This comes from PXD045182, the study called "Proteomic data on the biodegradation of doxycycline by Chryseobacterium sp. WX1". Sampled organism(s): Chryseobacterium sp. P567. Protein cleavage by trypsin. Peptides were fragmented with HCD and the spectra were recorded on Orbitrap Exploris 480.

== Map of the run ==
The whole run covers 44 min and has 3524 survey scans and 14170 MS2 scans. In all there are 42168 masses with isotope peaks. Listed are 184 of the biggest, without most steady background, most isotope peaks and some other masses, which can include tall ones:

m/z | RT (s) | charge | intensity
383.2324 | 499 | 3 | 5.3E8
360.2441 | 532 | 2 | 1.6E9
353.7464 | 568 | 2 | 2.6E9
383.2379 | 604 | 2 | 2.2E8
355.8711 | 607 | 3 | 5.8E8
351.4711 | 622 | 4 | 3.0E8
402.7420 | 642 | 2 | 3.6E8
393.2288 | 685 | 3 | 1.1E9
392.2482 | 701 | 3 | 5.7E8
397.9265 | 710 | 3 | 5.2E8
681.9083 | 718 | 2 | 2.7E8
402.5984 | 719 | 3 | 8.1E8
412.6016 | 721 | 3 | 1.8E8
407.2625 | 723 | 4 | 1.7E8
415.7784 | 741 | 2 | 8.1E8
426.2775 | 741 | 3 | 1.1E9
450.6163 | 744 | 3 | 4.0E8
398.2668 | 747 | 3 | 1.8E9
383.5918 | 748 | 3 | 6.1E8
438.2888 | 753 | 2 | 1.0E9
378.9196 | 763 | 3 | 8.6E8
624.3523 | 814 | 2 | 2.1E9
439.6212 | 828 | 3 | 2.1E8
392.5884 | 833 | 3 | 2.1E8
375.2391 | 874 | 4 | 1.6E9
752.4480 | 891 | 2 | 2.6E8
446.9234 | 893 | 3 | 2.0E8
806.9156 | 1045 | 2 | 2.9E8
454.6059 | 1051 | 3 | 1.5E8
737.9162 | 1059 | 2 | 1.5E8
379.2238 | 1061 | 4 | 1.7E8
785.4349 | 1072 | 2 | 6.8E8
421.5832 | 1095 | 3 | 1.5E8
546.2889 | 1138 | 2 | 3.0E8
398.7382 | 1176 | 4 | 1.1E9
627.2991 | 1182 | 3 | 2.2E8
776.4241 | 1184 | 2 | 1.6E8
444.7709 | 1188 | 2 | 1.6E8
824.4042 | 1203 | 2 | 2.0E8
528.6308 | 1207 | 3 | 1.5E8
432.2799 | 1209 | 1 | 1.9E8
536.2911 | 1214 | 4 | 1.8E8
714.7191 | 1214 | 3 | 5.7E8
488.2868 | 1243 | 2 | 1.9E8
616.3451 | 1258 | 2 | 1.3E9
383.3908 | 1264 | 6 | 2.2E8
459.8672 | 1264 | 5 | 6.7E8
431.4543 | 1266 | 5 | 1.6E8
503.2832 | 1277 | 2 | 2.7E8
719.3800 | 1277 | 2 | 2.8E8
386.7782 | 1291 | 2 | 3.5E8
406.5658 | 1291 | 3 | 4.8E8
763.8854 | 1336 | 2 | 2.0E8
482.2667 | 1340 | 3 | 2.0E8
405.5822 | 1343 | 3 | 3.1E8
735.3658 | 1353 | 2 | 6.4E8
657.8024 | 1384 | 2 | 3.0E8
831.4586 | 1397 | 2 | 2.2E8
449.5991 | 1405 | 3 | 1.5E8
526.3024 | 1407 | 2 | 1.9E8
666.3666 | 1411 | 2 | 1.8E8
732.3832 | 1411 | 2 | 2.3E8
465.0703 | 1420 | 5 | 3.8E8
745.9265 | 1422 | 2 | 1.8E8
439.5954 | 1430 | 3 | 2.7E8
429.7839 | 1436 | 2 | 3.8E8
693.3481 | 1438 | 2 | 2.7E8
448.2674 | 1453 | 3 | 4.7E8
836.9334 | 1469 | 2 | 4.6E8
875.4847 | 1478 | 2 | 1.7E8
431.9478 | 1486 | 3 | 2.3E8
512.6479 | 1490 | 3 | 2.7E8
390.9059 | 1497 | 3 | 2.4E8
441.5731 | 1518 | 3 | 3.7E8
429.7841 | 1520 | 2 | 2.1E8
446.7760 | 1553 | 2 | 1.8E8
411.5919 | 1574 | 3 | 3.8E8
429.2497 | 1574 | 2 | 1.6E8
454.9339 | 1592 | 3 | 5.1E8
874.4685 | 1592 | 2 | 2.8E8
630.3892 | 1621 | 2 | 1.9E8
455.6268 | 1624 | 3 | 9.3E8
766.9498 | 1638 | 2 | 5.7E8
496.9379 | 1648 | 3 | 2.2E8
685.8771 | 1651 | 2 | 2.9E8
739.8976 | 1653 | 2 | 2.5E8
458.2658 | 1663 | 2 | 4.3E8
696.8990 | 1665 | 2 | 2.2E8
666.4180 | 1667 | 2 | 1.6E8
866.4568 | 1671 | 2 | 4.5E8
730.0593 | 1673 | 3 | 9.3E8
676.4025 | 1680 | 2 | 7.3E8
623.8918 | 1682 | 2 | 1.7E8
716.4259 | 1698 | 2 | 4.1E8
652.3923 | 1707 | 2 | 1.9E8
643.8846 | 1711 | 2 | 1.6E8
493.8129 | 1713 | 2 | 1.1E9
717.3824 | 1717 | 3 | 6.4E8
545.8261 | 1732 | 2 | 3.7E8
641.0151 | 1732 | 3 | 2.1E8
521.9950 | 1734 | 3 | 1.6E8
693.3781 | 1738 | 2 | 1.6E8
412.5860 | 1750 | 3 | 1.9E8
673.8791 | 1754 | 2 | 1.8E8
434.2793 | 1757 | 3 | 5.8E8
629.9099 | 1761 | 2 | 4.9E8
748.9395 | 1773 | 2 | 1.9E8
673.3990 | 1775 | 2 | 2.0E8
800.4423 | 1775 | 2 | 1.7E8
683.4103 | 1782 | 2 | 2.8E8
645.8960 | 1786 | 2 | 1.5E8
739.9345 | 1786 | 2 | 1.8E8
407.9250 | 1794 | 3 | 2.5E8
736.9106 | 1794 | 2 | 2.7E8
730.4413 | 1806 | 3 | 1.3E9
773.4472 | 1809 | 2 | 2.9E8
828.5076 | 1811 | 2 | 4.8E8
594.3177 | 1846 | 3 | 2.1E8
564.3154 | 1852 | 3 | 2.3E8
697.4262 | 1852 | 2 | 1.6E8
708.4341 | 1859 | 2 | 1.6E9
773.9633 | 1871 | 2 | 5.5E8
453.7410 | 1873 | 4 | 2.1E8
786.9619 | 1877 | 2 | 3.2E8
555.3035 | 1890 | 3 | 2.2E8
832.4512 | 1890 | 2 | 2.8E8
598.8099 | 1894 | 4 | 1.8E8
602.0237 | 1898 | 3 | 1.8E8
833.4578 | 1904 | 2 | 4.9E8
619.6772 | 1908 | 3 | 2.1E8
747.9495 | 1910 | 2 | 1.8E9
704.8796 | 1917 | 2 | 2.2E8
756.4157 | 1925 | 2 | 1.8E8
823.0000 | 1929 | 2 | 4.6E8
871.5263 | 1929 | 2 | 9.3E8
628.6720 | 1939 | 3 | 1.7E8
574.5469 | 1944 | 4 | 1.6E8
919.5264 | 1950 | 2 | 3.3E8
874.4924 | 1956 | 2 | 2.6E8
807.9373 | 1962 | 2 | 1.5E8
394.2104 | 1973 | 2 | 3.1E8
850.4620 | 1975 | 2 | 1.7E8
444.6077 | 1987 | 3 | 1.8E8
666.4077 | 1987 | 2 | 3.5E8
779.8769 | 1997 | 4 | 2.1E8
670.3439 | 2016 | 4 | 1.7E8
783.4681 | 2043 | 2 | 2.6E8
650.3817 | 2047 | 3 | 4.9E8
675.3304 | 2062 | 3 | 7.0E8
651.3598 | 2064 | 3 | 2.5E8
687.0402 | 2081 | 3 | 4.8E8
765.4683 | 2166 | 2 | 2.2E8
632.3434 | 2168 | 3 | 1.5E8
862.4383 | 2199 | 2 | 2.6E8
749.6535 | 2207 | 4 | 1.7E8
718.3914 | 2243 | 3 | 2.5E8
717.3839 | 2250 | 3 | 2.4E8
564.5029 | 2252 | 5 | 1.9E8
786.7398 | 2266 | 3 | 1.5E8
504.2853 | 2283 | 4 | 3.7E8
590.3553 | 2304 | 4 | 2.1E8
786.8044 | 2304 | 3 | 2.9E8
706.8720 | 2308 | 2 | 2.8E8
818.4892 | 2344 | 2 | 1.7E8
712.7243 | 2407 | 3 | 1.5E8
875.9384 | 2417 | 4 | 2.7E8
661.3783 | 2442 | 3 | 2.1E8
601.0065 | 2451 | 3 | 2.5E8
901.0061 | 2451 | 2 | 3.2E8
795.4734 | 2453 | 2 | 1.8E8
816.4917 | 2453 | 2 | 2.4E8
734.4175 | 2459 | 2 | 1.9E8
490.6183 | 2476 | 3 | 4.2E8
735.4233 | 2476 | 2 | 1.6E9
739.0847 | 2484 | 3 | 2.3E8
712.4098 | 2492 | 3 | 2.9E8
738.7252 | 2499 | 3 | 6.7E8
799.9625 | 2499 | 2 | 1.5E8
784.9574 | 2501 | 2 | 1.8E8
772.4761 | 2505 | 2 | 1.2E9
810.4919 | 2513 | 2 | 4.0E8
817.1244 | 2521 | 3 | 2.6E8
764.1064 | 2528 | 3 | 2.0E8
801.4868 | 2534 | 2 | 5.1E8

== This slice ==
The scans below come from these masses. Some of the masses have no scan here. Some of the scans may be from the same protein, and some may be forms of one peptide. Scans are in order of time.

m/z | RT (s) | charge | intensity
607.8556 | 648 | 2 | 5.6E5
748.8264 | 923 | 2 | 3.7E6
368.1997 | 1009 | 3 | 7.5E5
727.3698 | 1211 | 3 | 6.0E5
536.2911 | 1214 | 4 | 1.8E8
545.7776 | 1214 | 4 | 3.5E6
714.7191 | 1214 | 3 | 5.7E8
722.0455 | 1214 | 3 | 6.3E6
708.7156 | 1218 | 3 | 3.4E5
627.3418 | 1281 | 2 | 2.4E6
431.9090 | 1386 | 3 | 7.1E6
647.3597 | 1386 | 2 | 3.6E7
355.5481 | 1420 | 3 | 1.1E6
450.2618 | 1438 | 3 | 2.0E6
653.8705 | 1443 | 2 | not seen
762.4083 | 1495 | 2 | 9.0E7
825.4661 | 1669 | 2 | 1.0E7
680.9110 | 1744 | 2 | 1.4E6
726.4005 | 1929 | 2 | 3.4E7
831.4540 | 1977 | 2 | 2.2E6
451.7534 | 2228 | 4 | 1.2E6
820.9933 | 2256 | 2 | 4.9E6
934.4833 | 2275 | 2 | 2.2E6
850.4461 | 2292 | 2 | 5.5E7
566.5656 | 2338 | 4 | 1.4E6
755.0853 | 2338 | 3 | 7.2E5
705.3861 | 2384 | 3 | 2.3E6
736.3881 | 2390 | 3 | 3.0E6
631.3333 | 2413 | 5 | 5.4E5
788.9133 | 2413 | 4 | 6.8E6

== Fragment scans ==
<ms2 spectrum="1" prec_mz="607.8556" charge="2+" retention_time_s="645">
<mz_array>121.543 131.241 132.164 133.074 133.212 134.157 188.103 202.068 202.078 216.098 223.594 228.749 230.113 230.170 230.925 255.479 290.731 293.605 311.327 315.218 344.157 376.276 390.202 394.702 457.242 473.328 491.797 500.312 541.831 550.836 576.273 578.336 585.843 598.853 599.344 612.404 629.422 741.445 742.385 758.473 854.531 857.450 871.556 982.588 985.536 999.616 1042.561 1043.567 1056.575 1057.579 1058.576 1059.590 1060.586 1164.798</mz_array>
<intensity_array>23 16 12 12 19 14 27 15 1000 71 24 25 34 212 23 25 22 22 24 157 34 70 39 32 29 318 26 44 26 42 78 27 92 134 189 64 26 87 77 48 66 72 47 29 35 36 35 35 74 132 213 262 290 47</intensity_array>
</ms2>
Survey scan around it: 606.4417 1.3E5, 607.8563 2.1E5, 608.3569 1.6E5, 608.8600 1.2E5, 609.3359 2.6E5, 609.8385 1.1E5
Explained peaks:
- 473.328: y2
- 230.170: tag ion
- 599.344: precursor-NH3^2
- 598.853: precursor-H2O^2
- 741.445: y4-NH3
- 742.385: b6
- 216.098: b2
- 376.276: y1
- 854.531: y5-NH3
- 612.404: y3-NH3
- 758.473: y4
- 871.556: y5
- 500.312: y6^2
- 550.836: y7^2
- 999.616: y6
- 344.157: b3
- 457.242: b4
- 982.588: y6-NH3
- 188.103: a2
- 491.797: y6-NH3^2
- 541.831: y7-H2O^2
Leading candidate: NTQLERPK[TMT6plex] (99%)
From: Alkaline phosphatase family protein (EU348_04510, A0A411DJM1, Chryseobacterium indologenes)

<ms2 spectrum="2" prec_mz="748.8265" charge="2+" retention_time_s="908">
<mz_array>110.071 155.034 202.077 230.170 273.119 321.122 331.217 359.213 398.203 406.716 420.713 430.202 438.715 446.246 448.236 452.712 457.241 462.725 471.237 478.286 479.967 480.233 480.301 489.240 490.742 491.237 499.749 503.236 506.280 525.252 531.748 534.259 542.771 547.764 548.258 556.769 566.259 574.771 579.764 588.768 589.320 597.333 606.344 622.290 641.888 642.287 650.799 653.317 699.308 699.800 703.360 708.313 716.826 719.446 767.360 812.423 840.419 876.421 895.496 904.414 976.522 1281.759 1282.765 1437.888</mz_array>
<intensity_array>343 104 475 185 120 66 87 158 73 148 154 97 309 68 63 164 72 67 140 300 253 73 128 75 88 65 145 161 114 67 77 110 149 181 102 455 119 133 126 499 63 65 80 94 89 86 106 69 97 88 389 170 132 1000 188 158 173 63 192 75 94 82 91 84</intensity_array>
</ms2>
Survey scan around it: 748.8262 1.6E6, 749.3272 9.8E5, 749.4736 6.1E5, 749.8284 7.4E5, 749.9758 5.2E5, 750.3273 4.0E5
Explained peaks:
- 588.768: b8^2
- 703.360: b4-CH4SO
- 110.071: imm H
- 478.286: a2
- 767.360: b4
- 230.170: tag ion
- 840.419: b5-CH4SO
- 452.712: b5^2
- 503.236: b6^2
- 359.213: b1
- 716.826: precursor-CH4SO^2
- 579.764: b8-H2O^2
- 273.119: TGN internal
- 506.280: b2
- 331.217: a1
- 531.748: b7^2
- 904.414: b5
- 653.317: b3
- 321.122: y3
- 876.421: a5
- 589.320: b3-CH4SO
Leading candidate: [TMT6plex]-EFM[Oxidation]NHTGNMGN (99%)
From: Copper-binding protein MbnP-like domain-containing protein (EU348_12590, A0A411DNM6, Chryseobacterium indologenes)

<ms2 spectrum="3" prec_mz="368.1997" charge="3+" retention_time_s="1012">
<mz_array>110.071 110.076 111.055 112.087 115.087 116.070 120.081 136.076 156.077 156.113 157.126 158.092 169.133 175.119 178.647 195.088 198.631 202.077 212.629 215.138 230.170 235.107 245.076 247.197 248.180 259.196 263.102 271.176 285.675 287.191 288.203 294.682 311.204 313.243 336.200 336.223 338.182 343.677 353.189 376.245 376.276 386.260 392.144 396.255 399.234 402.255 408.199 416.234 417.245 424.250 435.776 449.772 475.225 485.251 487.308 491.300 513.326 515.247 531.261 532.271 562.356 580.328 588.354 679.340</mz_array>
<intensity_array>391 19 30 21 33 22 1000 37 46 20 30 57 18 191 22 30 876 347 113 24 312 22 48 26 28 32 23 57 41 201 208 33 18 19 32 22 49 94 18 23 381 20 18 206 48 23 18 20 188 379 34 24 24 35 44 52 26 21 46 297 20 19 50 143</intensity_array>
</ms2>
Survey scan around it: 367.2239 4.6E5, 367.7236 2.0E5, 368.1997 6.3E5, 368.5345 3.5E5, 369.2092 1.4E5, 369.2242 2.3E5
Explained peaks:
- 120.081: imm F
- 110.071: imm H
- 424.250: b2
- 230.170: tag ion
- 532.271: y4
- 288.203: y2
- 396.255: a2
- 287.191: b1
- 175.119: y1
- 417.245: y3
- 679.340: y5
- 212.629: b2^2
- 343.677: b4^2
- 158.092: y1-NH3
- 271.176: y2-NH3
- 399.234: y3-H2O
- 245.076: DE internal
- 259.196: a1
- 263.102: FD internal
- 235.107: FD-CO internal
- 515.247: y4-NH3
- 112.087: imm R-NH3
- 408.199: b5^2
- 392.144: FDE internal
Leading candidate: [TMT6plex]-GHFDELR (99%)
From: Peptidyl-prolyl cis-trans isomerase (EU348_21220, A0A411DTB1, Chryseobacterium indologenes)

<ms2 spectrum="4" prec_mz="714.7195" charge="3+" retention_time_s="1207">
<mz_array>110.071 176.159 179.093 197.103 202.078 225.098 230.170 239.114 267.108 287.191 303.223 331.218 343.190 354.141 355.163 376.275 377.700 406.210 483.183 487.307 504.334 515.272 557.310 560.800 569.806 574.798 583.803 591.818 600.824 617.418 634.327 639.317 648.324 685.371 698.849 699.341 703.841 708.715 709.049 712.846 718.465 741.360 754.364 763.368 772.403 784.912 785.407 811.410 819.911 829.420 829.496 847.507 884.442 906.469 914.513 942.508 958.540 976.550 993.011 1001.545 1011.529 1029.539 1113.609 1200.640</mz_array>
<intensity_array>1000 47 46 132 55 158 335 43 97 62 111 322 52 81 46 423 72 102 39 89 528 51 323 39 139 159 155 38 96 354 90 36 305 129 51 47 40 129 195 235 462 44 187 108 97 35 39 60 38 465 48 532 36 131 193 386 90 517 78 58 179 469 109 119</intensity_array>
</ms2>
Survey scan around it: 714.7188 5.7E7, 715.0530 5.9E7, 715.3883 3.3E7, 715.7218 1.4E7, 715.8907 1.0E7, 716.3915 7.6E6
Explained peaks:
- 110.071: imm H
- 847.507: y5
- 504.334: y2
- 976.550: y6
- 1029.539: b8
- 829.420: b6
- 718.465: y4
- 376.275: y1
- 942.508: b7
- 617.418: y3
- 230.170: tag ion
- 557.310: b3
- 331.218: b1
- 648.324: b10^2
- 712.846: b11^2
- 709.049: precursor-NH3^3
- 914.513: a7
- 754.364: b12-H2O^2
- 1011.529: b8-H2O
- 574.798: b9-H2O^2
- 225.098: SH internal
- 583.803: b9^2
- 197.103: SH-CO internal
- 906.469: y14^2
- 708.715: precursor-H2O^3
- 685.371: b4
- 1200.640: y8
- 303.223: a1
- 1113.609: y7
- 763.368: b12^2
- 267.108: HE internal
- 772.403: b5
- 600.824: y8^2
- 958.540: y6-H2O
- 487.307: y2-NH3
- 354.141: SHE internal
- 811.410: b6-H2O
- 1001.545: a8
- 829.496: y5-H2O
- 355.163: PEQ internal
- 239.114: HE-CO internal
- 703.841: b11-H2O^2
- 483.183: SHEE internal
- 785.407: y12-NH3^2 iso1
- 819.911: b13^2
- 591.818: y8-H2O^2
- 639.317: b10-H2O^2
- 784.912: y12-NH3^2
Leading candidate: [TMT6plex]-TPEQSGISHEETLQK[TMT6plex] (99%)
From: Deoxyribose-phosphate aldolase (deoC, A0A411DKG5, Chryseobacterium indologenes)

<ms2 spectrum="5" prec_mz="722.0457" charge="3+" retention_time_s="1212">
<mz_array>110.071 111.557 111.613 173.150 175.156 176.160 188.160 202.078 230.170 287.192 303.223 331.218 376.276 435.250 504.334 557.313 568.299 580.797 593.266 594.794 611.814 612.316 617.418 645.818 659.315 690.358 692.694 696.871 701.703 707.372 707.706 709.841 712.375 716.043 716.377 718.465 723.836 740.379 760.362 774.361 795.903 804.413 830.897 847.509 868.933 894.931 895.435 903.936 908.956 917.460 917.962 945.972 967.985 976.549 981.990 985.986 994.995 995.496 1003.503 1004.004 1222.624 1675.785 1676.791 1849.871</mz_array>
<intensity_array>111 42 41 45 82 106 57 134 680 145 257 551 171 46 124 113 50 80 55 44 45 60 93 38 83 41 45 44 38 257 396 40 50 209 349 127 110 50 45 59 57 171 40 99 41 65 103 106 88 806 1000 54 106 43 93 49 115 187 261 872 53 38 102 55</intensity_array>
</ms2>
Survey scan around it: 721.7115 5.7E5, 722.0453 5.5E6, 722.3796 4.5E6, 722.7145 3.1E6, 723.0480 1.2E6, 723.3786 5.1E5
Explained peaks: no assignments
Leading candidate: no confident match

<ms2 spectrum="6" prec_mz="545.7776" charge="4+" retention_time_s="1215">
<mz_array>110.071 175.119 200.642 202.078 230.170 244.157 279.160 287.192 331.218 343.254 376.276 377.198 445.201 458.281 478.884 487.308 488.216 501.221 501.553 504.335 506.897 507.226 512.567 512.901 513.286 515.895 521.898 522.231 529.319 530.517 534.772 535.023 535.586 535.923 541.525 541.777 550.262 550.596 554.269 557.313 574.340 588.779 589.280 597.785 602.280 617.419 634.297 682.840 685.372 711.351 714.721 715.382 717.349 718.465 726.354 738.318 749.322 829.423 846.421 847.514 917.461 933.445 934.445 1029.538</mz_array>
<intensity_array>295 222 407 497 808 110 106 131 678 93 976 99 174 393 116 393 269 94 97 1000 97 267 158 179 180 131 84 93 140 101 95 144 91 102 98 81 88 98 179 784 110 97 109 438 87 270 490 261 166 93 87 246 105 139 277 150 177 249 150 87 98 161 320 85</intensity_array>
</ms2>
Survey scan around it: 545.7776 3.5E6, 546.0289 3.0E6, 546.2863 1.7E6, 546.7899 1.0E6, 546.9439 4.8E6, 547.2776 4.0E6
Relative to scan 4, this peptide measures about 37.94 Da heavier. Shared peaks include that scan's b3, b4, b6, b8, y1, y2, y3 and y4.
Explained peaks:
- 504.335: y2
- 376.276: y1
- 230.170: tag ion
- 557.313: b3
- 331.218: b1
- 487.308: y2-NH3
- 110.071: imm H
- 617.419: y3
- 829.423: b6
- 685.372: b4
- 529.319: a3
- 718.465: y4
- 244.157: y2-NH3^2
- 541.525: precursor-NH3^4
- 1029.538: b8
- 541.777: precursor-NH3^4 iso1
Leading candidate: [TMT6plex]-TPEQSGISHEETLQK[TMT6plex] plus a calcium ion in place of two protons (+37.947 Da), site not determined (90%)
From: Deoxyribose-phosphate aldolase (deoC, A0A411DKG5, Chryseobacterium indologenes)

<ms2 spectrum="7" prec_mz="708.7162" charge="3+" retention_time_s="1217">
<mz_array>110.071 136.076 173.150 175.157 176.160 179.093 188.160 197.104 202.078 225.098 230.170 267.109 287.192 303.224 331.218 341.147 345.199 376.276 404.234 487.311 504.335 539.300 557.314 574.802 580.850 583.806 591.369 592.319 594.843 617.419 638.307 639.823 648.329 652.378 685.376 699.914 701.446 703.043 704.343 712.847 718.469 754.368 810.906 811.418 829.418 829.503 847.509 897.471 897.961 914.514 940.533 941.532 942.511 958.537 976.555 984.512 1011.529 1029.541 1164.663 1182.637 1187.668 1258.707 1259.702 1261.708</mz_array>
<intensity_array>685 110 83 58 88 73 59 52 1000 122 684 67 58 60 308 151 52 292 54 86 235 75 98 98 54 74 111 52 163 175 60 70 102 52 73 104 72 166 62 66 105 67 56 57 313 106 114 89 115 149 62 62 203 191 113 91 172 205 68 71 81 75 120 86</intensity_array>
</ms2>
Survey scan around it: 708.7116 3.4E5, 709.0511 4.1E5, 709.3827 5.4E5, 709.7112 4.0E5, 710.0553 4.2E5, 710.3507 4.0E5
Explained peaks:
- 110.071: imm H
- 230.170: tag ion
- 829.418: b6
- 331.218: b1
- 376.276: y1
- 504.335: y2
- 1029.541: b8
- 942.511: b7
- 958.537: y6
- 617.419: y3
- 1011.529: b8-H2O
- 703.043: precursor-NH3^3
- 914.514: a7
- 225.098: SH internal
- 847.509: y5
- 829.503: y5-H2O
- 718.469: y4
- 557.314: b3
- 574.802: b9-H2O^2
- 897.471: y14^2
- 487.311: y2-NH3
- 539.300: b3-H2O
- 583.806: b9^2
- 685.376: b4
- 701.446: y4-NH3
- 1182.637: y8
- 754.368: b12^2
- 941.532: y6-H2O iso1
- 940.533: y6-H2O
- 303.224: a1
- 811.418: b6-H2O
- 810.906: b13^2
- 197.104: SH-CO internal
Leading candidate: [TMT6plex]-TPEQSGISHE[Dehydrated]ETLQK[TMT6plex] (45%) / [TMT6plex]-TPEQSGISHEE[Dehydrated]TLQK[TMT6plex] (30%) / [TMT6plex]-TPEQSGISHEET[Dehydrated]LQK[TMT6plex] (15%)
From: Deoxyribose-phosphate aldolase (deoC, A0A411DKG5, Chryseobacterium indologenes)

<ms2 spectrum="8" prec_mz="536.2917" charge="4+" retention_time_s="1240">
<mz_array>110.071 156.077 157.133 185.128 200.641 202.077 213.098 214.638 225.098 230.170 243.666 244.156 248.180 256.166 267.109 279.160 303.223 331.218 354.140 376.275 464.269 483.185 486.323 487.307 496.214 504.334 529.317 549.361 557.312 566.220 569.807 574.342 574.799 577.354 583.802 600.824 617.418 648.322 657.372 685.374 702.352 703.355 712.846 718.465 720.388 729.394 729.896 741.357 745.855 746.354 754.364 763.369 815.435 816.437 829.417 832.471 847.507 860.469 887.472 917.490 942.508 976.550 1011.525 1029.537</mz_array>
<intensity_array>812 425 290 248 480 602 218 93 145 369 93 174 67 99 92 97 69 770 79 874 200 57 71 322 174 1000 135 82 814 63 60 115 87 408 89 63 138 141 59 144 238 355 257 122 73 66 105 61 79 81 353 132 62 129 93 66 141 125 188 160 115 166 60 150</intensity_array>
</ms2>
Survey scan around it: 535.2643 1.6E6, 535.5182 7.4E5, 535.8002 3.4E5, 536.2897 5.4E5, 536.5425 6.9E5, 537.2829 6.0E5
Same neutral mass as scan 4, at another charge. The peaks in common include that scan's b12^2, y1, y2, y3, y4, y5, y6 and y8^2.
Explained peaks:
- 504.334: y2
- 376.275: y1
- 557.312: b3
- 110.071: imm H
- 331.218: b1
- 230.170: tag ion
- 754.364: b12-H2O^2
- 487.307: y2-NH3
- 712.846: b11^2
- 244.156: y2-NH3^2
- 976.550: y6
- 1029.537: b8
- 225.098: SH internal
- 685.374: b4
- 648.322: b10^2
- 847.507: y5
- 617.418: y3
- 529.317: a3
- 763.369: b12^2
- 718.465: y4
- 942.508: b7
- 729.896: y11^2 iso1
- 829.417: b6
- 267.109: HE internal
- 583.802: b9^2
- 574.799: b9-H2O^2
- 354.140: SHE internal
- 720.388: y11-H2O^2
- 486.323: y2-H2O
- 303.223: a1
- 729.394: y11^2
- 600.824: y8^2
- 1011.525: b8-H2O
- 657.372: y9^2
- 483.185: SHEE internal
Leading candidate: [TMT6plex]-TPEQSGISHEETLQK[TMT6plex] (99%)
From: Deoxyribose-phosphate aldolase (deoC, A0A411DKG5, Chryseobacterium indologenes)

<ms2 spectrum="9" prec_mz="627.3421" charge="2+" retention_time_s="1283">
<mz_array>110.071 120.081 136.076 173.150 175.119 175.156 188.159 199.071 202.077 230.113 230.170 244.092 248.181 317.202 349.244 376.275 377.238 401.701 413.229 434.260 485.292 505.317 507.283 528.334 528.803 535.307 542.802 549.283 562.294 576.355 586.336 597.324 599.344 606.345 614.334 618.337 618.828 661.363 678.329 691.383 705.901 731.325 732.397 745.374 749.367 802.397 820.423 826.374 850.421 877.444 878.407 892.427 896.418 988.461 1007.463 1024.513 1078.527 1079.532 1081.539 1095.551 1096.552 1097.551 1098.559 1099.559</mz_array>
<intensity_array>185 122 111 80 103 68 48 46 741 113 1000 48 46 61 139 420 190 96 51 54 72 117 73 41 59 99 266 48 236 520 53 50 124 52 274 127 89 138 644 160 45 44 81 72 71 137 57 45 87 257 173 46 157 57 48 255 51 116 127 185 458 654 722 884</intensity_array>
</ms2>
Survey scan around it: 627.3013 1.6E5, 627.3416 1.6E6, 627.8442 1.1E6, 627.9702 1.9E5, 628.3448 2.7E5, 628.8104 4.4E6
Explained peaks:
- 230.170: tag ion
- 678.329: b4
- 576.355: y3
- 376.275: y1
- 877.444: y6
- 377.238: b1
- 878.407: b6
- 691.383: y4
- 349.244: a1
- 618.337: precursor-H2O^2
- 120.081: imm F
- 505.317: y2
- 535.307: a3
- 618.828: precursor-NH3^2
- 749.367: b5
- 820.423: y5
- 434.260: b2
Leading candidate: [TMT6plex]-FGEDAEK[TMT6plex] (99%)
From: Alkaline phosphatase family protein (EU348_04510, A0A411DJM1, Chryseobacterium indologenes)

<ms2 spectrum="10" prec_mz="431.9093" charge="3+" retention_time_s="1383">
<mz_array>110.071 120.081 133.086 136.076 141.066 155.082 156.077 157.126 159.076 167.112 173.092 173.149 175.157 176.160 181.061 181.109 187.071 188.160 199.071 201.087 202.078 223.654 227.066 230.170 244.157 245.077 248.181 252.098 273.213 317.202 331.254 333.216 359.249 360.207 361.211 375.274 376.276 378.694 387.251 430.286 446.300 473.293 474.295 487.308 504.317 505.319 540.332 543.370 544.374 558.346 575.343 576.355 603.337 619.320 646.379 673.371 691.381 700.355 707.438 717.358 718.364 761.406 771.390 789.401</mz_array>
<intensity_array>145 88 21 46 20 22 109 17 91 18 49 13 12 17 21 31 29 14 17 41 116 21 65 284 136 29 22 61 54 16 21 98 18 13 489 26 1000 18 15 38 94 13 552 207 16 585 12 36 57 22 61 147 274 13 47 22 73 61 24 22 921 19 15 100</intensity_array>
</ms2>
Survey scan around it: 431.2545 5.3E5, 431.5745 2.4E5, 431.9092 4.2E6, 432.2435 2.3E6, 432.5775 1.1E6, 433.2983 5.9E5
Explained peaks:
- 376.276: y1
- 718.364: b4
- 505.319: y2
- 474.295: b2
- 361.211: b1
- 230.170: tag ion
- 603.337: b3
- 487.308: y2-H2O
- 576.355: y3
- 244.157: y2-H2O^2
- 789.401: b5
- 333.216: a1
- 446.300: a2
- 159.076: DA-CO internal
- 691.381: y4
- 227.066: ED-H2O internal
- 700.355: b4-H2O
- 575.343: a3
- 173.092: AE-CO internal
- 201.087: AE internal
- 245.077: ED internal
- 187.071: DA internal
- 558.346: y3-H2O
- 673.371: y4-H2O
- 761.406: a5
- 359.249: y1-NH3
- 771.390: b5-H2O
Leading candidate: [TMT6plex]-MIEDAEK[TMT6plex] (99%)
From: Cystathionine beta-synthase (AOB46_21330, A0A0N0ZVR1, Chryseobacterium indologenes)

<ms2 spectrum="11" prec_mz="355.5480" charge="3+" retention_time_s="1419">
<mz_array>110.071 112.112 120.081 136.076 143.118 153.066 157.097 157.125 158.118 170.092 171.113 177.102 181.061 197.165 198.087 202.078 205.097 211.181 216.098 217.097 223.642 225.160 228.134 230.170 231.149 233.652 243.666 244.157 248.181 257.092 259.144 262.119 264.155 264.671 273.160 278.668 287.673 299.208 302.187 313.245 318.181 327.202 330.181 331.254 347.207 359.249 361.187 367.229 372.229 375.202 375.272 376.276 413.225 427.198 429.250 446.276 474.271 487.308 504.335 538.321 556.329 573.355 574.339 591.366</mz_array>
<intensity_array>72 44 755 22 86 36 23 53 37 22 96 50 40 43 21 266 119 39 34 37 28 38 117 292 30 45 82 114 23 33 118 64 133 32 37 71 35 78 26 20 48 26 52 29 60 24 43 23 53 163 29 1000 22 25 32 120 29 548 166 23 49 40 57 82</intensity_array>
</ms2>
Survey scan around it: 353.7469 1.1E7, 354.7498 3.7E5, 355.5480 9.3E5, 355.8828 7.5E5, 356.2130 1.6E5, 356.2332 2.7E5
Explained peaks:
- 376.276: y1
- 120.081: imm F
- 487.308: y2-NH3
- 230.170: tag ion
- 504.335: y2
- 375.202: b4
- 446.276: a5
- 205.097: b2
- 228.134: GLG internal
- 244.157: y2-NH3^2
- 171.113: GL internal
- 143.118: GL-CO internal
- 591.366: y3
- 347.207: a4
- 574.339: y3-NH3
- 177.102: a2
- 318.181: b3
- 573.355: y3-H2O
- 287.673: y3-NH3^2
- 216.098: SQ internal
- 474.271: b5
- 327.202: GLGV internal
- 359.249: y1-NH3
- 157.097: GV internal
- 198.087: SQ-H2O internal
Leading candidate: FGLGVSQK[TMT6plex] (99%)
From: Copper-binding protein MbnP-like domain-containing protein (EU348_12590, A0A411DNM6, Chryseobacterium indologenes)

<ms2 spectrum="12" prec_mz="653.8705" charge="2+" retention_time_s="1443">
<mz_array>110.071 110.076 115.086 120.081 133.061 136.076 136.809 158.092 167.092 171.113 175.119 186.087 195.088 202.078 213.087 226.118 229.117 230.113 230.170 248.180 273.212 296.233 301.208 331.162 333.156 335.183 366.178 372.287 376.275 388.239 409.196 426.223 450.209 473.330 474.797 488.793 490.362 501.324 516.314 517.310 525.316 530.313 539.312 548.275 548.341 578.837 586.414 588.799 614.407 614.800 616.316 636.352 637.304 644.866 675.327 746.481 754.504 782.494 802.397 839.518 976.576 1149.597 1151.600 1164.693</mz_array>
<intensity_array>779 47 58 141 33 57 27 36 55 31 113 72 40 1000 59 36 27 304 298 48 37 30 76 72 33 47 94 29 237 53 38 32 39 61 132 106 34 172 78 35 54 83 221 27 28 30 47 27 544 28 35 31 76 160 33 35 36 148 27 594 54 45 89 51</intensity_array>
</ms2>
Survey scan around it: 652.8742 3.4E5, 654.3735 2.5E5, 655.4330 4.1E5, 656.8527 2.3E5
Explained peaks:
- 110.071: imm H
- 839.518: b7
- 614.407: b4
- 230.113: y2
- 230.170: tag ion
- 539.312: b9^2
- 501.324: b3
- 644.866: precursor-H2O^2
- 782.494: b6
- 488.793: b8^2
- 530.313: b9-H2O^2
- 301.208: b1
- 331.162: y3
- 473.330: a3
- 213.087: y2-NH3
- 167.092: GH-CO internal
- 976.576: b8
- 388.239: b2
- 586.414: a4
- 195.088: GH internal
- 450.209: y4-H2O
- 273.212: a1
- 226.118: PAG internal
- 754.504: a6
- 133.061: y1
- 675.327: y7-H2O
- 578.837: b10-H2O^2
Leading candidate: [TMT6plex]-ASILPAGHTPN (99%)
From: Alkaline phosphatase family protein (EU348_04510, A0A411DJM1, Chryseobacterium indologenes)

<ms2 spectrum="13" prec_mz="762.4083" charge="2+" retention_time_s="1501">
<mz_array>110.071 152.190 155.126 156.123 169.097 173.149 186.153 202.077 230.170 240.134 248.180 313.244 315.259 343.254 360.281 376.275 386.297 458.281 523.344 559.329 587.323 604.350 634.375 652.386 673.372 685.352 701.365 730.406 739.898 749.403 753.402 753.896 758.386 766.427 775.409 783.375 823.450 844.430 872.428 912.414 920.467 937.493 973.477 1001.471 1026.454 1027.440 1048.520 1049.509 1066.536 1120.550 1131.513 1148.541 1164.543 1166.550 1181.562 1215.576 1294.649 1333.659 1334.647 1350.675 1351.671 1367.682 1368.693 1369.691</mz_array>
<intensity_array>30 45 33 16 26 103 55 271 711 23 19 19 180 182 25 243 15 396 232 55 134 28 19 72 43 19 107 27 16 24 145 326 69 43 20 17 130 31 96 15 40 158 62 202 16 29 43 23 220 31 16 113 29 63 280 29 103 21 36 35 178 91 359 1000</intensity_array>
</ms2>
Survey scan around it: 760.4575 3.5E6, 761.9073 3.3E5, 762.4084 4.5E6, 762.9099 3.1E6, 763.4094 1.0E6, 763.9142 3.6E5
Explained peaks:
- 230.170: tag ion
- 458.281: b2
- 753.896: precursor-NH3^2
- 1181.562: y8
- 376.275: y1
- 523.344: y2
- 1066.536: y7
- 1001.471: b7
- 343.254: b1
- 315.259: a1
- 937.493: y6
- 753.402: precursor-H2O^2
- 587.323: b3
- 823.450: y5
- 1148.541: b8
- 701.365: b4
- 872.428: b6
- 652.386: y3
- 758.386: b5
- 973.477: a7
- 559.329: a3
- 673.372: a4
- 766.427: y4
- 1048.520: y7-H2O
- 920.467: y6-NH3
- 844.430: a6
- 1120.550: a8
- 1164.543: y8-NH3
- 749.403: y4-NH3
- 1049.509: y7-NH3
- 634.375: y3-H2O
- 1131.513: b8-NH3
Leading candidate: [TMT6plex]-IDENGNEFK[TMT6plex] (99%)
From: Copper-binding protein MbnP-like domain-containing protein (EU348_12590, A0A411DNM6, Chryseobacterium indologenes)

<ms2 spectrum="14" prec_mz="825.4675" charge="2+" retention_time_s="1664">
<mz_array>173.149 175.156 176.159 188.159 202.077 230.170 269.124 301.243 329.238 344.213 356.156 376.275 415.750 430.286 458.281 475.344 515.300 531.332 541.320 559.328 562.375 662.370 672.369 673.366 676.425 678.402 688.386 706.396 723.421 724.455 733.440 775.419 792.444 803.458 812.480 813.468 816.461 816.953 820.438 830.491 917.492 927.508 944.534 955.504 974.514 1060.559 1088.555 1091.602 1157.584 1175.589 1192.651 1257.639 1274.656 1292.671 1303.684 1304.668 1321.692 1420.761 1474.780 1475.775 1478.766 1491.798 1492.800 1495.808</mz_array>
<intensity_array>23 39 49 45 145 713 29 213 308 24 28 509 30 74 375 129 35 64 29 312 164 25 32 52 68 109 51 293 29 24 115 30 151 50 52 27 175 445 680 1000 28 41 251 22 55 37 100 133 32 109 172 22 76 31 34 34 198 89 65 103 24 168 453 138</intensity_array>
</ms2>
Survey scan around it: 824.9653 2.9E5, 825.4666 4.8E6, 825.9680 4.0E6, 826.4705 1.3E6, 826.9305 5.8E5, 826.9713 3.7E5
Explained peaks:
- 830.491: y6
- 230.170: tag ion
- 820.438: b5
- 376.275: y1
- 816.953: precursor-NH3^2
- 458.281: b2
- 559.328: b3
- 329.238: b1
- 706.396: b4
- 944.534: y7
- 301.243: a1
- 1321.692: y10
- 816.461: precursor-H2O^2
- 1192.651: y9
- 562.375: y3
- 792.444: a5
- 1091.602: y8
- 475.344: y2
- 733.440: y5
- 678.402: a4
- 1175.589: b9
- 1088.555: b8
- 1274.656: b10
- 430.286: a2
- 676.425: y4
- 531.332: a3
- 974.514: b7
- 812.480: y6-H2O
- 688.386: b4-H2O
- 927.508: y7-NH3
- 1060.559: a8
- 1304.668: y10-NH3
- 1303.684: y10-H2O
- 1157.584: b9-H2O
- 415.750: y6^2
- 269.124: NPG internal
- 541.320: b3-H2O
- 917.492: b6
- 356.156: PGNS internal
- 813.468: y6-NH3
- 1257.639: b10-NH3
Leading candidate: [TMT6plex]-VETFNPGNSVK[TMT6plex] (99%)
From: Cystathionine beta-synthase (AOB46_21330, A0A0N0ZVR1, Chryseobacterium indologenes)

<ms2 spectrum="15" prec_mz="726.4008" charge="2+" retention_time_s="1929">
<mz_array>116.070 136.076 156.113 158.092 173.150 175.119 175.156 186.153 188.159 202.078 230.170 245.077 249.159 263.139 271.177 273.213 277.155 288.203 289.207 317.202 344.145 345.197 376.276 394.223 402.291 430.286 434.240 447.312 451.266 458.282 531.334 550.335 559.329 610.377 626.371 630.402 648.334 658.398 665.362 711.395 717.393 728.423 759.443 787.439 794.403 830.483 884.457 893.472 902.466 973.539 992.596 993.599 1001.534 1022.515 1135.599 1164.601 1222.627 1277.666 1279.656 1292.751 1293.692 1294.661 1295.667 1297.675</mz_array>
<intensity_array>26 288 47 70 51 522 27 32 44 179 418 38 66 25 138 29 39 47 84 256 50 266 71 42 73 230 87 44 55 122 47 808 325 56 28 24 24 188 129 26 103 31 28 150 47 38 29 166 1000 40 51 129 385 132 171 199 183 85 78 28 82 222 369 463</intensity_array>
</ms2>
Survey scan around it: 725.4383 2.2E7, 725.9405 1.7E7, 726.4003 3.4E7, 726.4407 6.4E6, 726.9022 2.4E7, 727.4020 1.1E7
Explained peaks:
- 902.466: b6
- 550.335: y4
- 175.119: y1
- 230.170: tag ion
- 1001.534: b7
- 559.329: b3
- 136.076: imm Y
- 317.202: b1
- 430.286: b2
- 1164.601: b8
- 658.398: b4
- 1135.599: y9
- 893.472: y7
- 787.439: b5
- 271.177: y2-NH3
- 1022.515: y8
- 665.362: y5
- 717.393: precursor-H2O^2
- 434.240: y3-NH3
- 289.207: a1
- 402.291: a2
- 158.092: y1-NH3
- 249.159: YI-CO internal
- 451.266: y3
- 344.145: VED internal
- 531.334: a3
- 288.203: y2
- 794.403: y6
- 973.539: a7
- 277.155: YI internal
- 245.077: ED internal
- 884.457: b6-H2O
- 759.443: a5
- 263.139: VY internal
- 630.402: a4
- 648.334: y5-NH3
Leading candidate: [TMT6plex]-SIEVEDVYIR (70%) / [TMT6plex]-SIEVEDVYLR (30%)
From: Alkaline phosphatase family protein (EU348_04510, A0A411DJM1, Chryseobacterium indologenes)

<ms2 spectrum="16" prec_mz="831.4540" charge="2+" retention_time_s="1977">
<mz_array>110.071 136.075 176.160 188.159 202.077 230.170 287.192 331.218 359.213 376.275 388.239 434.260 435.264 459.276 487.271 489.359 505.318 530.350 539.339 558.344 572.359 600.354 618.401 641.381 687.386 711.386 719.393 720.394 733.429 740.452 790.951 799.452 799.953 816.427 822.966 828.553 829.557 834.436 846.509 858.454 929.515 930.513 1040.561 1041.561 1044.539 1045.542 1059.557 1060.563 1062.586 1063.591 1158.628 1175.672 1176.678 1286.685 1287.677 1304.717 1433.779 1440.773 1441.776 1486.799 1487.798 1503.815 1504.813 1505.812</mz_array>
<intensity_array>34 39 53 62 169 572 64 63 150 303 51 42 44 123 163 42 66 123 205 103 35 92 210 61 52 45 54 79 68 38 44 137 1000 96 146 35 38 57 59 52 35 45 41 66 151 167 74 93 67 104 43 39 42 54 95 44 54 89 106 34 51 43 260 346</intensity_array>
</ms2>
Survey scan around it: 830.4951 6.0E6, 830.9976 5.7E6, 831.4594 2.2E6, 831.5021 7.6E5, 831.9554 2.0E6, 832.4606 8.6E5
Explained peaks:
- 230.170: tag ion
- 376.275: y1
- 539.339: y2
- 799.452: precursor-CH4SO^2
- 530.350: a4
- 459.276: b3
- 558.344: b4
- 287.192: b1
- 641.381: b5-CH4SO
- 858.454: y5
- 388.239: b2
- 711.386: y4
- 1040.561: y7-CH4SO
- 136.075: imm Y
- 740.452: b6-CH4SO
Leading candidate: [TMT6plex]-GTAVM[Oxidation]VFGDYK[TMT6plex] (90%)
From: Murein L,D-transpeptidase (EU348_16700, A0A411DQU6, Chryseobacterium indologenes)

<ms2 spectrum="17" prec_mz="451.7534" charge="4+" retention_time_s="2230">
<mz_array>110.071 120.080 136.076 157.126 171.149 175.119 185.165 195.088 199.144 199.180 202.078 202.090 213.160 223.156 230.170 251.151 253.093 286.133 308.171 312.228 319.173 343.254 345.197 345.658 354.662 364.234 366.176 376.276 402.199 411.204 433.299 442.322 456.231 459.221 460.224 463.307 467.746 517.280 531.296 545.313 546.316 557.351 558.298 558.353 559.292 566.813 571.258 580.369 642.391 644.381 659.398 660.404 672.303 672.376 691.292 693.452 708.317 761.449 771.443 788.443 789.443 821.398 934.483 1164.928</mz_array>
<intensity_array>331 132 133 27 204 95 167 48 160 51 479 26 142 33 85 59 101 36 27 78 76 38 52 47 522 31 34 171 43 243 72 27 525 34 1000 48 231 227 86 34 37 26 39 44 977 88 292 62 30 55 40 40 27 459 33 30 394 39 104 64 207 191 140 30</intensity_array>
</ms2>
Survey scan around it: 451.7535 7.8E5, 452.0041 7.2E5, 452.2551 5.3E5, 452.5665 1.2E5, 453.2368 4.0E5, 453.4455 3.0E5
Explained peaks:
- 460.224: b2
- 559.292: b3
- 456.231: y4
- 354.662: y6^2
- 672.376: b4
- 708.317: y6
- 110.071: imm H
- 571.258: y5
- 411.204: y7^2
- 467.746: y8^2
- 517.280: y9^2
- 171.149: VV-CO internal
- 821.398: y7
- 185.165: VI-CO internal
- 199.144: VV internal
- 213.160: VI internal
- 934.483: y8
- 771.443: b5
- 253.093: HD internal
- 175.119: y1
- 566.813: y10^2
- 531.296: a3
- 230.170: tag ion
- 312.228: VIV internal
- 319.173: y3
- 251.151: LH internal
- 644.381: a4
- 345.197: b1
- 195.088: HG internal
- 345.658: y6-H2O^2
- 402.199: y7-H2O^2
- 558.298: y10-NH3^2
- 286.133: y5^2
- 366.176: LHD internal
- 691.292: y6-NH3
- 223.156: LH-CO internal
- 364.234: LLH internal
Leading candidate: [TMT6plex]-DDVIVVLLHDHGSR (99%)
From: Cystathionine beta-synthase (AOB46_21330, A0A0N0ZVR1, Chryseobacterium indologenes)

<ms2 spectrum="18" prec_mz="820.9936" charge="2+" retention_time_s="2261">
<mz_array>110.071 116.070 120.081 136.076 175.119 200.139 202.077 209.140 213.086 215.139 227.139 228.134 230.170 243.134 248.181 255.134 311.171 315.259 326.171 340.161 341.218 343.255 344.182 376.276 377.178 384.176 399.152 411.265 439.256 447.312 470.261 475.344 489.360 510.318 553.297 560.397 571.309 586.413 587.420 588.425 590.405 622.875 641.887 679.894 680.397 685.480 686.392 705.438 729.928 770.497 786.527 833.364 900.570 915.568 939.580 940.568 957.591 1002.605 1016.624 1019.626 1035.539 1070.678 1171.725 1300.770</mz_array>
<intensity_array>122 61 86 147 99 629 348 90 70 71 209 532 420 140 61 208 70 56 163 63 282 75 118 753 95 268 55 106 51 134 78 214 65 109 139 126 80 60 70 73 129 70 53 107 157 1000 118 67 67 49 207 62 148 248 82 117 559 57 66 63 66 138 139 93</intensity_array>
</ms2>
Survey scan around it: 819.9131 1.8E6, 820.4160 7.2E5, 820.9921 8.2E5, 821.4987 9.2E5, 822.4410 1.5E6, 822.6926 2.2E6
Explained peaks:
- 685.480: y4
- 376.276: y1
- 200.139: a2
- 957.591: y7
- 228.134: b2
- 230.170: tag ion
- 341.218: b3
- 475.344: y2
- 786.527: y5
- 326.171: LET-H2O internal
- 900.570: y6
- 243.134: LE internal
- 553.297: b5-H2O
- 1171.725: y9
- 1070.678: y8
- 344.182: LET internal
- 940.568: y7-NH3
- 1300.770: y10
- 939.580: y7-H2O
- 571.309: b5
- 470.261: b4
- 588.425: y3
- 215.139: TI internal
- 1035.539: b10-H2O
- 641.887: y10-H2O^2
Leading candidate: NILETIGNTPLVK[TMT6plex] (99%)
From: Cystathionine beta-synthase (AOB46_21330, A0A0N0ZVR1, Chryseobacterium indologenes)

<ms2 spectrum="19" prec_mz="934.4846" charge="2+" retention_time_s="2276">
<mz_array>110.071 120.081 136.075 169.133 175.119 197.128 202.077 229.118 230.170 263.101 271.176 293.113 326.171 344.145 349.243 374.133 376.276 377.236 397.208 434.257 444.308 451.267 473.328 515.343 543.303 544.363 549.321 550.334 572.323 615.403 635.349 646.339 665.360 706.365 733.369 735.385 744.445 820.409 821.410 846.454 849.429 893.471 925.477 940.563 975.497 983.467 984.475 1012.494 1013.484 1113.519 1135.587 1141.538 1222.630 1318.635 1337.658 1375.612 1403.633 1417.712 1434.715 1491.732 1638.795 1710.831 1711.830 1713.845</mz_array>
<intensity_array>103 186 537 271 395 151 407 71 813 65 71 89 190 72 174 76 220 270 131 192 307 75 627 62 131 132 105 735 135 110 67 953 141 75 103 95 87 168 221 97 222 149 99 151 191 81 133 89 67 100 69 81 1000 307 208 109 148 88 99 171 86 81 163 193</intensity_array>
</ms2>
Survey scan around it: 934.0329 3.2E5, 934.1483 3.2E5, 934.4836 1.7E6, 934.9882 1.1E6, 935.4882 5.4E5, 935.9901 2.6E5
Explained peaks:
- 1222.630: y10
- 646.339: b4
- 230.170: tag ion
- 550.334: y4
- 136.075: imm Y
- 175.119: y1
- 1318.635: b10
- 377.236: b1
- 1337.658: y11
- 434.257: b2
- 975.497: b7
- 120.081: imm F
- 349.243: a1
- 1491.732: y13
- 893.471: y7
- 665.360: y5
- 733.369: b5
- 925.477: precursor-H2O^2
- 1434.715: y12
- 846.454: b6
- 1417.712: b11
- 451.267: y3
- 344.145: VED internal
- 271.176: y2-NH3
- 229.118: EV internal
Leading candidate: [TMT6plex]-FGPN[Deamidated]SIEVEDVYIR (70%) / [TMT6plex]-FGPN[Deamidated]SIEVEDVYLR (30%)
From: Alkaline phosphatase family protein (EU348_04510, A0A411DJM1, Chryseobacterium indologenes)

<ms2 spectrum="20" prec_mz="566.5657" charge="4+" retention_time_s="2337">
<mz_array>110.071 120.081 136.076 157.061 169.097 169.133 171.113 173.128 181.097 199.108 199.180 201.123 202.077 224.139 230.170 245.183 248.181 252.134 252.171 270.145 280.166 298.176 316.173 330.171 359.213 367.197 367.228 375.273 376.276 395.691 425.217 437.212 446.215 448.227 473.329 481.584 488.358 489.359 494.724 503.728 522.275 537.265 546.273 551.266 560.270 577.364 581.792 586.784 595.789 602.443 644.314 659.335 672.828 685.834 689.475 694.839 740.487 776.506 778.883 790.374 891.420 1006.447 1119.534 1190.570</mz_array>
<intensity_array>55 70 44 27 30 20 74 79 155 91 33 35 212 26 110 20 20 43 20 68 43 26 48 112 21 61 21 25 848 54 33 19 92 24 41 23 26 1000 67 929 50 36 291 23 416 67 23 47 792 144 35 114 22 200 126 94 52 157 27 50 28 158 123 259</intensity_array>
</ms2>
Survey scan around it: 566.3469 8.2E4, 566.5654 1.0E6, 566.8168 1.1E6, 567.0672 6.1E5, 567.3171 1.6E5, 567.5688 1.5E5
Explained peaks:
- 489.359: y2
- 503.728: b6^2
- 376.276: y1
- 595.789: b8^2
- 560.270: b7^2
- 1190.570: b8
- 685.834: b10-H2O^2
- 1006.447: b6
- 776.506: y5
- 181.097: PT-H2O internal
- 602.443: y3
- 689.475: y4
- 1119.534: b7
- 659.335: b3
- 330.171: b3^2
- 230.170: tag ion
- 694.839: b10^2
- 446.215: b5^2
- 199.108: PT internal
- 173.128: TV-CO internal
- 171.113: PT-CO internal
- 270.145: APT internal
- 494.724: b6-H2O^2
- 110.071: imm H
- 395.691: b4^2
- 522.275: b2
- 790.374: b4
- 586.784: b8-H2O^2
- 136.076: imm Y
- 280.166: PTV-H2O internal
- 252.134: APT-H2O internal
- 201.123: TV internal
- 644.314: b9^2
- 169.097: AP internal
- 891.420: b5
- 778.883: b12-H2O^2
- 298.176: PTV internal
- 551.266: b7-H2O^2
- 359.213: b1
- 245.183: y2^2
- 437.212: b5-H2O^2
Leading candidate: [TMT6plex]-EYHMTDIAPTVSSLLK[TMT6plex] (99%)
From: Alkaline phosphatase family protein (EU348_04510, A0A411DJM1, Chryseobacterium indologenes)

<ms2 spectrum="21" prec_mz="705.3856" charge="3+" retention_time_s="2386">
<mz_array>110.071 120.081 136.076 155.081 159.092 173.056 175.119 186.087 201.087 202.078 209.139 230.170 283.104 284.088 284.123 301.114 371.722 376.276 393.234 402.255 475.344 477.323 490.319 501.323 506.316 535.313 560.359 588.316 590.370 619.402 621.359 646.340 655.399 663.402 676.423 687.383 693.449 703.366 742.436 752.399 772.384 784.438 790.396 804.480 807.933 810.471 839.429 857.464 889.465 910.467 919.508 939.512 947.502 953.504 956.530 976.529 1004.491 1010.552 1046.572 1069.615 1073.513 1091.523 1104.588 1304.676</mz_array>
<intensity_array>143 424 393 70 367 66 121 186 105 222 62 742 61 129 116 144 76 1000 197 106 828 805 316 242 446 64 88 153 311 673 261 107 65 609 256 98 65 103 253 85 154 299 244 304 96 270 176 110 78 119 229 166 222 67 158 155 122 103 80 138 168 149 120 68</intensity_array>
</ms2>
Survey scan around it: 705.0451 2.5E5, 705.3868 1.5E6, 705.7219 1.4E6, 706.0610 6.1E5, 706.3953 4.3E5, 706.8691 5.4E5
Explained peaks:
- 376.276: y1
- 477.323: y2
- 230.170: tag ion
- 619.402: b3
- 663.402: y3
- 506.316: b2
- 120.081: imm F
- 136.076: imm Y
- 159.092: imm W
- 804.480: b5
- 810.471: y4
- 676.423: b4
- 919.508: b6
- 393.234: b1
- 186.087: GQ internal
- 939.512: y5
- 976.529: b7
- 301.114: GQD internal
- 1104.588: b8
- 201.087: AE internal
- 1010.552: y6
- 1304.676: b10
- 173.056: DG internal
Leading candidate: [TMT6plex]-YLLGQDGQAEFWTK[TMT6plex] (99%)
From: Copper-binding protein MbnP-like domain-containing protein (EU348_12590, A0A411DNM6, Chryseobacterium indologenes)

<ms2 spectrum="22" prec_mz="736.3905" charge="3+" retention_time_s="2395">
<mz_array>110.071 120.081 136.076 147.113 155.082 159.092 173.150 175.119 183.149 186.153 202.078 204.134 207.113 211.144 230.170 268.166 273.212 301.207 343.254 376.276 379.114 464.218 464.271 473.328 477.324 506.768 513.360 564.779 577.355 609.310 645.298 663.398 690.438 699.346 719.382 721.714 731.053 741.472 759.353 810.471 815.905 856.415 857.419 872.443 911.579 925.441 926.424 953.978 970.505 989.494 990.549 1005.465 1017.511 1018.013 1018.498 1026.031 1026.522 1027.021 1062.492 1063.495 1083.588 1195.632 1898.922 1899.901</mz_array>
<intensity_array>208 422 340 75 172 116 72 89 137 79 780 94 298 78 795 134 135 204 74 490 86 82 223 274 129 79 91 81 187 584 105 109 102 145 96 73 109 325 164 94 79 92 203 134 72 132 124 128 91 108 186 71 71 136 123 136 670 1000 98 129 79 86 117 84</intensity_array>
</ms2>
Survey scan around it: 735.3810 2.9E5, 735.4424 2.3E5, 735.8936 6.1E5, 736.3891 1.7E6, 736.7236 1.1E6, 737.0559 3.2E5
Compared with scan 21, this peptide measures about 93.01 Da heavier. Shared peaks include scan 21's y1, y2, y3 and y4.
Explained peaks:
- 230.170: tag ion
- 609.310: y8^2
- 376.276: y1
- 120.081: imm F
- 136.076: imm Y
- 464.271: b2
- 301.207: b1
- 577.355: b3
- 990.549: b7
- 273.212: a1
- 872.443: y13^2
- 477.324: y2
- 953.978: y14^2
- 159.092: imm W
- 663.398: y3
- 690.438: b4
- 810.471: y4
- 815.905: y12^2
Leading candidate: [TMT6plex]-AYLLGQDGQAEFWTK[TMT6plex] plus a sodium ion in place of a proton (+21.982 Da), site not determined (90%)
From: Copper-binding protein MbnP-like domain-containing protein (EU348_12590, A0A411DNM6, Chryseobacterium indologenes)

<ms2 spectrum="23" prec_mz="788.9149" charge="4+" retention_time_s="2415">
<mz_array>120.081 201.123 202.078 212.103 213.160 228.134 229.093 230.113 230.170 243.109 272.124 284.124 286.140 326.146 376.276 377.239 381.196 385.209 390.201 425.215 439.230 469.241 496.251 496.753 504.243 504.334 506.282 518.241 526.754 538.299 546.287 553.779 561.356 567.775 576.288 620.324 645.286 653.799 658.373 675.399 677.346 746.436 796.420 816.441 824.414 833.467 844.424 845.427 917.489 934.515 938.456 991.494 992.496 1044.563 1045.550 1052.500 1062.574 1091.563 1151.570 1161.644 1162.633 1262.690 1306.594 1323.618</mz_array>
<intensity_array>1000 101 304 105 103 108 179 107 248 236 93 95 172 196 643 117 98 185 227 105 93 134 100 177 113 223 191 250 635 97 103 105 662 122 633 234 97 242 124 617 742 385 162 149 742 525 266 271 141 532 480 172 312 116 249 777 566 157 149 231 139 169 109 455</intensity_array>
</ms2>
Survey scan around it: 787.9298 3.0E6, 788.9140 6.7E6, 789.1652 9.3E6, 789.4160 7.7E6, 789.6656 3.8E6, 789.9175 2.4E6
Explained peaks:
- 120.081: imm F
- 1052.500: b7
- 677.346: b4
- 824.414: b5
- 561.356: y3
- 376.276: y1
- 675.399: y4
- 1062.574: y8
- 934.515: y7
- 833.467: y6
- 938.456: b6
- 1323.618: b10
- 746.436: y5
- 1045.550: y8-NH3
- 230.170: tag ion
- 243.109: NQ internal
- 620.324: b3
- 1161.644: y9
- 504.334: y2
- 506.282: b2
- 385.209: VGDI internal
- 229.093: NN internal
- 286.140: GDI internal
- 1262.690: y10
- 796.420: a5
- 1151.570: b8
- 816.441: y6-NH3
- 917.489: y7-NH3
- 658.373: y4-NH3
- 377.239: b1
- 1044.563: y8-H2O
- 1306.594: b10-NH3
- 228.134: LN internal
- 230.113: QT internal
- 212.103: QT-H2O internal
- 213.160: IV internal
- 201.123: TV internal
- 272.124: VGD internal
Leading candidate: [TMT6plex]-FENGFNNVGDIVLNQTVQTSANGQK[TMT6plex] (99%)
From: Copper-binding protein MbnP-like domain-containing protein (EU348_12590, A0A411DNM6, Chryseobacterium indologenes)

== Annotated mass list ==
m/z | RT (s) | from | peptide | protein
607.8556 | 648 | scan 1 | NTQLERPK[TMT6plex] | Alkaline phosphatase family protein (A0A411DJM1)
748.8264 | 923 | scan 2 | [TMT6plex]-EFM[Oxidation]NHTGNMGN | Copper-binding protein MbnP-like domain-containing protein (A0A411DNM6)
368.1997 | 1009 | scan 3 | [TMT6plex]-GHFDELR | Peptidyl-prolyl cis-trans isomerase (A0A411DTB1)
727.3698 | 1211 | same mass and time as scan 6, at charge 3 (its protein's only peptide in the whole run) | [TMT6plex]-TPEQSGISHEETLQK[TMT6plex] with a calcium ion in place of two protons (+37.947 Da) (unlocalised) | deoC (rests on one peptide)
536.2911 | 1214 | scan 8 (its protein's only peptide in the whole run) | [TMT6plex]-TPEQSGISHEETLQK[TMT6plex] | deoC (rests on one peptide)
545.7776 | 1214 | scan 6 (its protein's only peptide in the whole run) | [TMT6plex]-TPEQSGISHEETLQK[TMT6plex] with a calcium ion in place of two protons (+37.947 Da); the site is not settled | deoC (rests on one peptide)
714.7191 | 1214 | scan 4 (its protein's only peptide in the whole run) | [TMT6plex]-TPEQSGISHEETLQK[TMT6plex] | deoC (rests on one peptide)
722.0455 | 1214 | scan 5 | unknown | -
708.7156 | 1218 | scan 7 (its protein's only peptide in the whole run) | [TMT6plex]-TPEQSGISHE[Dehydrated]ETLQK[TMT6plex] (site uncertain) | deoC (rests on one peptide)
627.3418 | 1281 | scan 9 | [TMT6plex]-FGEDAEK[TMT6plex] | Alkaline phosphatase family protein (A0A411DJM1)
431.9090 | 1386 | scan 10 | [TMT6plex]-MIEDAEK[TMT6plex] | Cystathionine beta-synthase (A0A0N0ZVR1)
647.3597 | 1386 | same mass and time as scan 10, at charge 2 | [TMT6plex]-MIEDAEK[TMT6plex] | Cystathionine beta-synthase (A0A0N0ZVR1)
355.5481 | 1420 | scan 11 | FGLGVSQK[TMT6plex] | Copper-binding protein MbnP-like domain-containing protein (A0A411DNM6)
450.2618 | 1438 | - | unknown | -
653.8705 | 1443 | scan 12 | [TMT6plex]-ASILPAGHTPN | Alkaline phosphatase family protein (A0A411DJM1)
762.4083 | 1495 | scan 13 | [TMT6plex]-IDENGNEFK[TMT6plex] | Copper-binding protein MbnP-like domain-containing protein (A0A411DNM6)
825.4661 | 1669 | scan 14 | [TMT6plex]-VETFNPGNSVK[TMT6plex] | Cystathionine beta-synthase (A0A0N0ZVR1)
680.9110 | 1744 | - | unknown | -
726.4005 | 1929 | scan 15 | [TMT6plex]-SIEVEDVYIR (I or L uncertain) | Alkaline phosphatase family protein (A0A411DJM1)
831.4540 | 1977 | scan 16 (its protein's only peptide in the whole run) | [TMT6plex]-GTAVM[Oxidation]VFGDYK[TMT6plex] | Murein L,D-transpeptidase (A0A411DQU6) (rests on one peptide)
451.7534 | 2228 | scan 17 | [TMT6plex]-DDVIVVLLHDHGSR | Cystathionine beta-synthase (A0A0N0ZVR1)
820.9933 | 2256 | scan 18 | NILETIGNTPLVK[TMT6plex] | Cystathionine beta-synthase (A0A0N0ZVR1)
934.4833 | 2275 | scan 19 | [TMT6plex]-FGPN[Deamidated]SIEVEDVYIR (I or L uncertain) | Alkaline phosphatase family protein (A0A411DJM1)
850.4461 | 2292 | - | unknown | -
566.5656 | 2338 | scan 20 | [TMT6plex]-EYHMTDIAPTVSSLLK[TMT6plex] | Alkaline phosphatase family protein (A0A411DJM1)
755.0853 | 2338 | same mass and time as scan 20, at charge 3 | [TMT6plex]-EYHMTDIAPTVSSLLK[TMT6plex] | Alkaline phosphatase family protein (A0A411DJM1)
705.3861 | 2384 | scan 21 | [TMT6plex]-YLLGQDGQAEFWTK[TMT6plex] | Copper-binding protein MbnP-like domain-containing protein (A0A411DNM6)
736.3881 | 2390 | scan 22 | [TMT6plex]-AYLLGQDGQAEFWTK[TMT6plex] with a sodium ion in place of a proton (+21.982 Da); the site is not settled | Copper-binding protein MbnP-like domain-containing protein (A0A411DNM6)
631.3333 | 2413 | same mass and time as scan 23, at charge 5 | [TMT6plex]-FENGFNNVGDIVLNQTVQTSANGQK[TMT6plex] | Copper-binding protein MbnP-like domain-containing protein (A0A411DNM6)
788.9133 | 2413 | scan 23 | [TMT6plex]-FENGFNNVGDIVLNQTVQTSANGQK[TMT6plex] | Copper-binding protein MbnP-like domain-containing protein (A0A411DNM6)

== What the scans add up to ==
- Scans 1, 9, 12, 15, 19 and 20: 6 peptides of Alkaline phosphatase family protein (EU348_04510, A0A411DJM1, Chryseobacterium indologenes). These scans cover residues 25-32, 167-177, 313-326, 374-380 and 515-530 of its 548 residues.
- Scans 2, 11, 13, 21, 22 and 23: 6 peptides of Copper-binding protein MbnP-like domain-containing protein (EU348_12590, A0A411DNM6, Chryseobacterium indologenes). These scans cover residues 43-67, 83-91, 131-153 and 184-194 of its 276 residues.
- Scans 10, 14, 17 and 18: 4 peptides of Cystathionine beta-synthase (AOB46_21330, A0A0N0ZVR1, Chryseobacterium indologenes). These scans cover residues 6-18, 35-45, 52-58 and 296-309 of its 327 residues.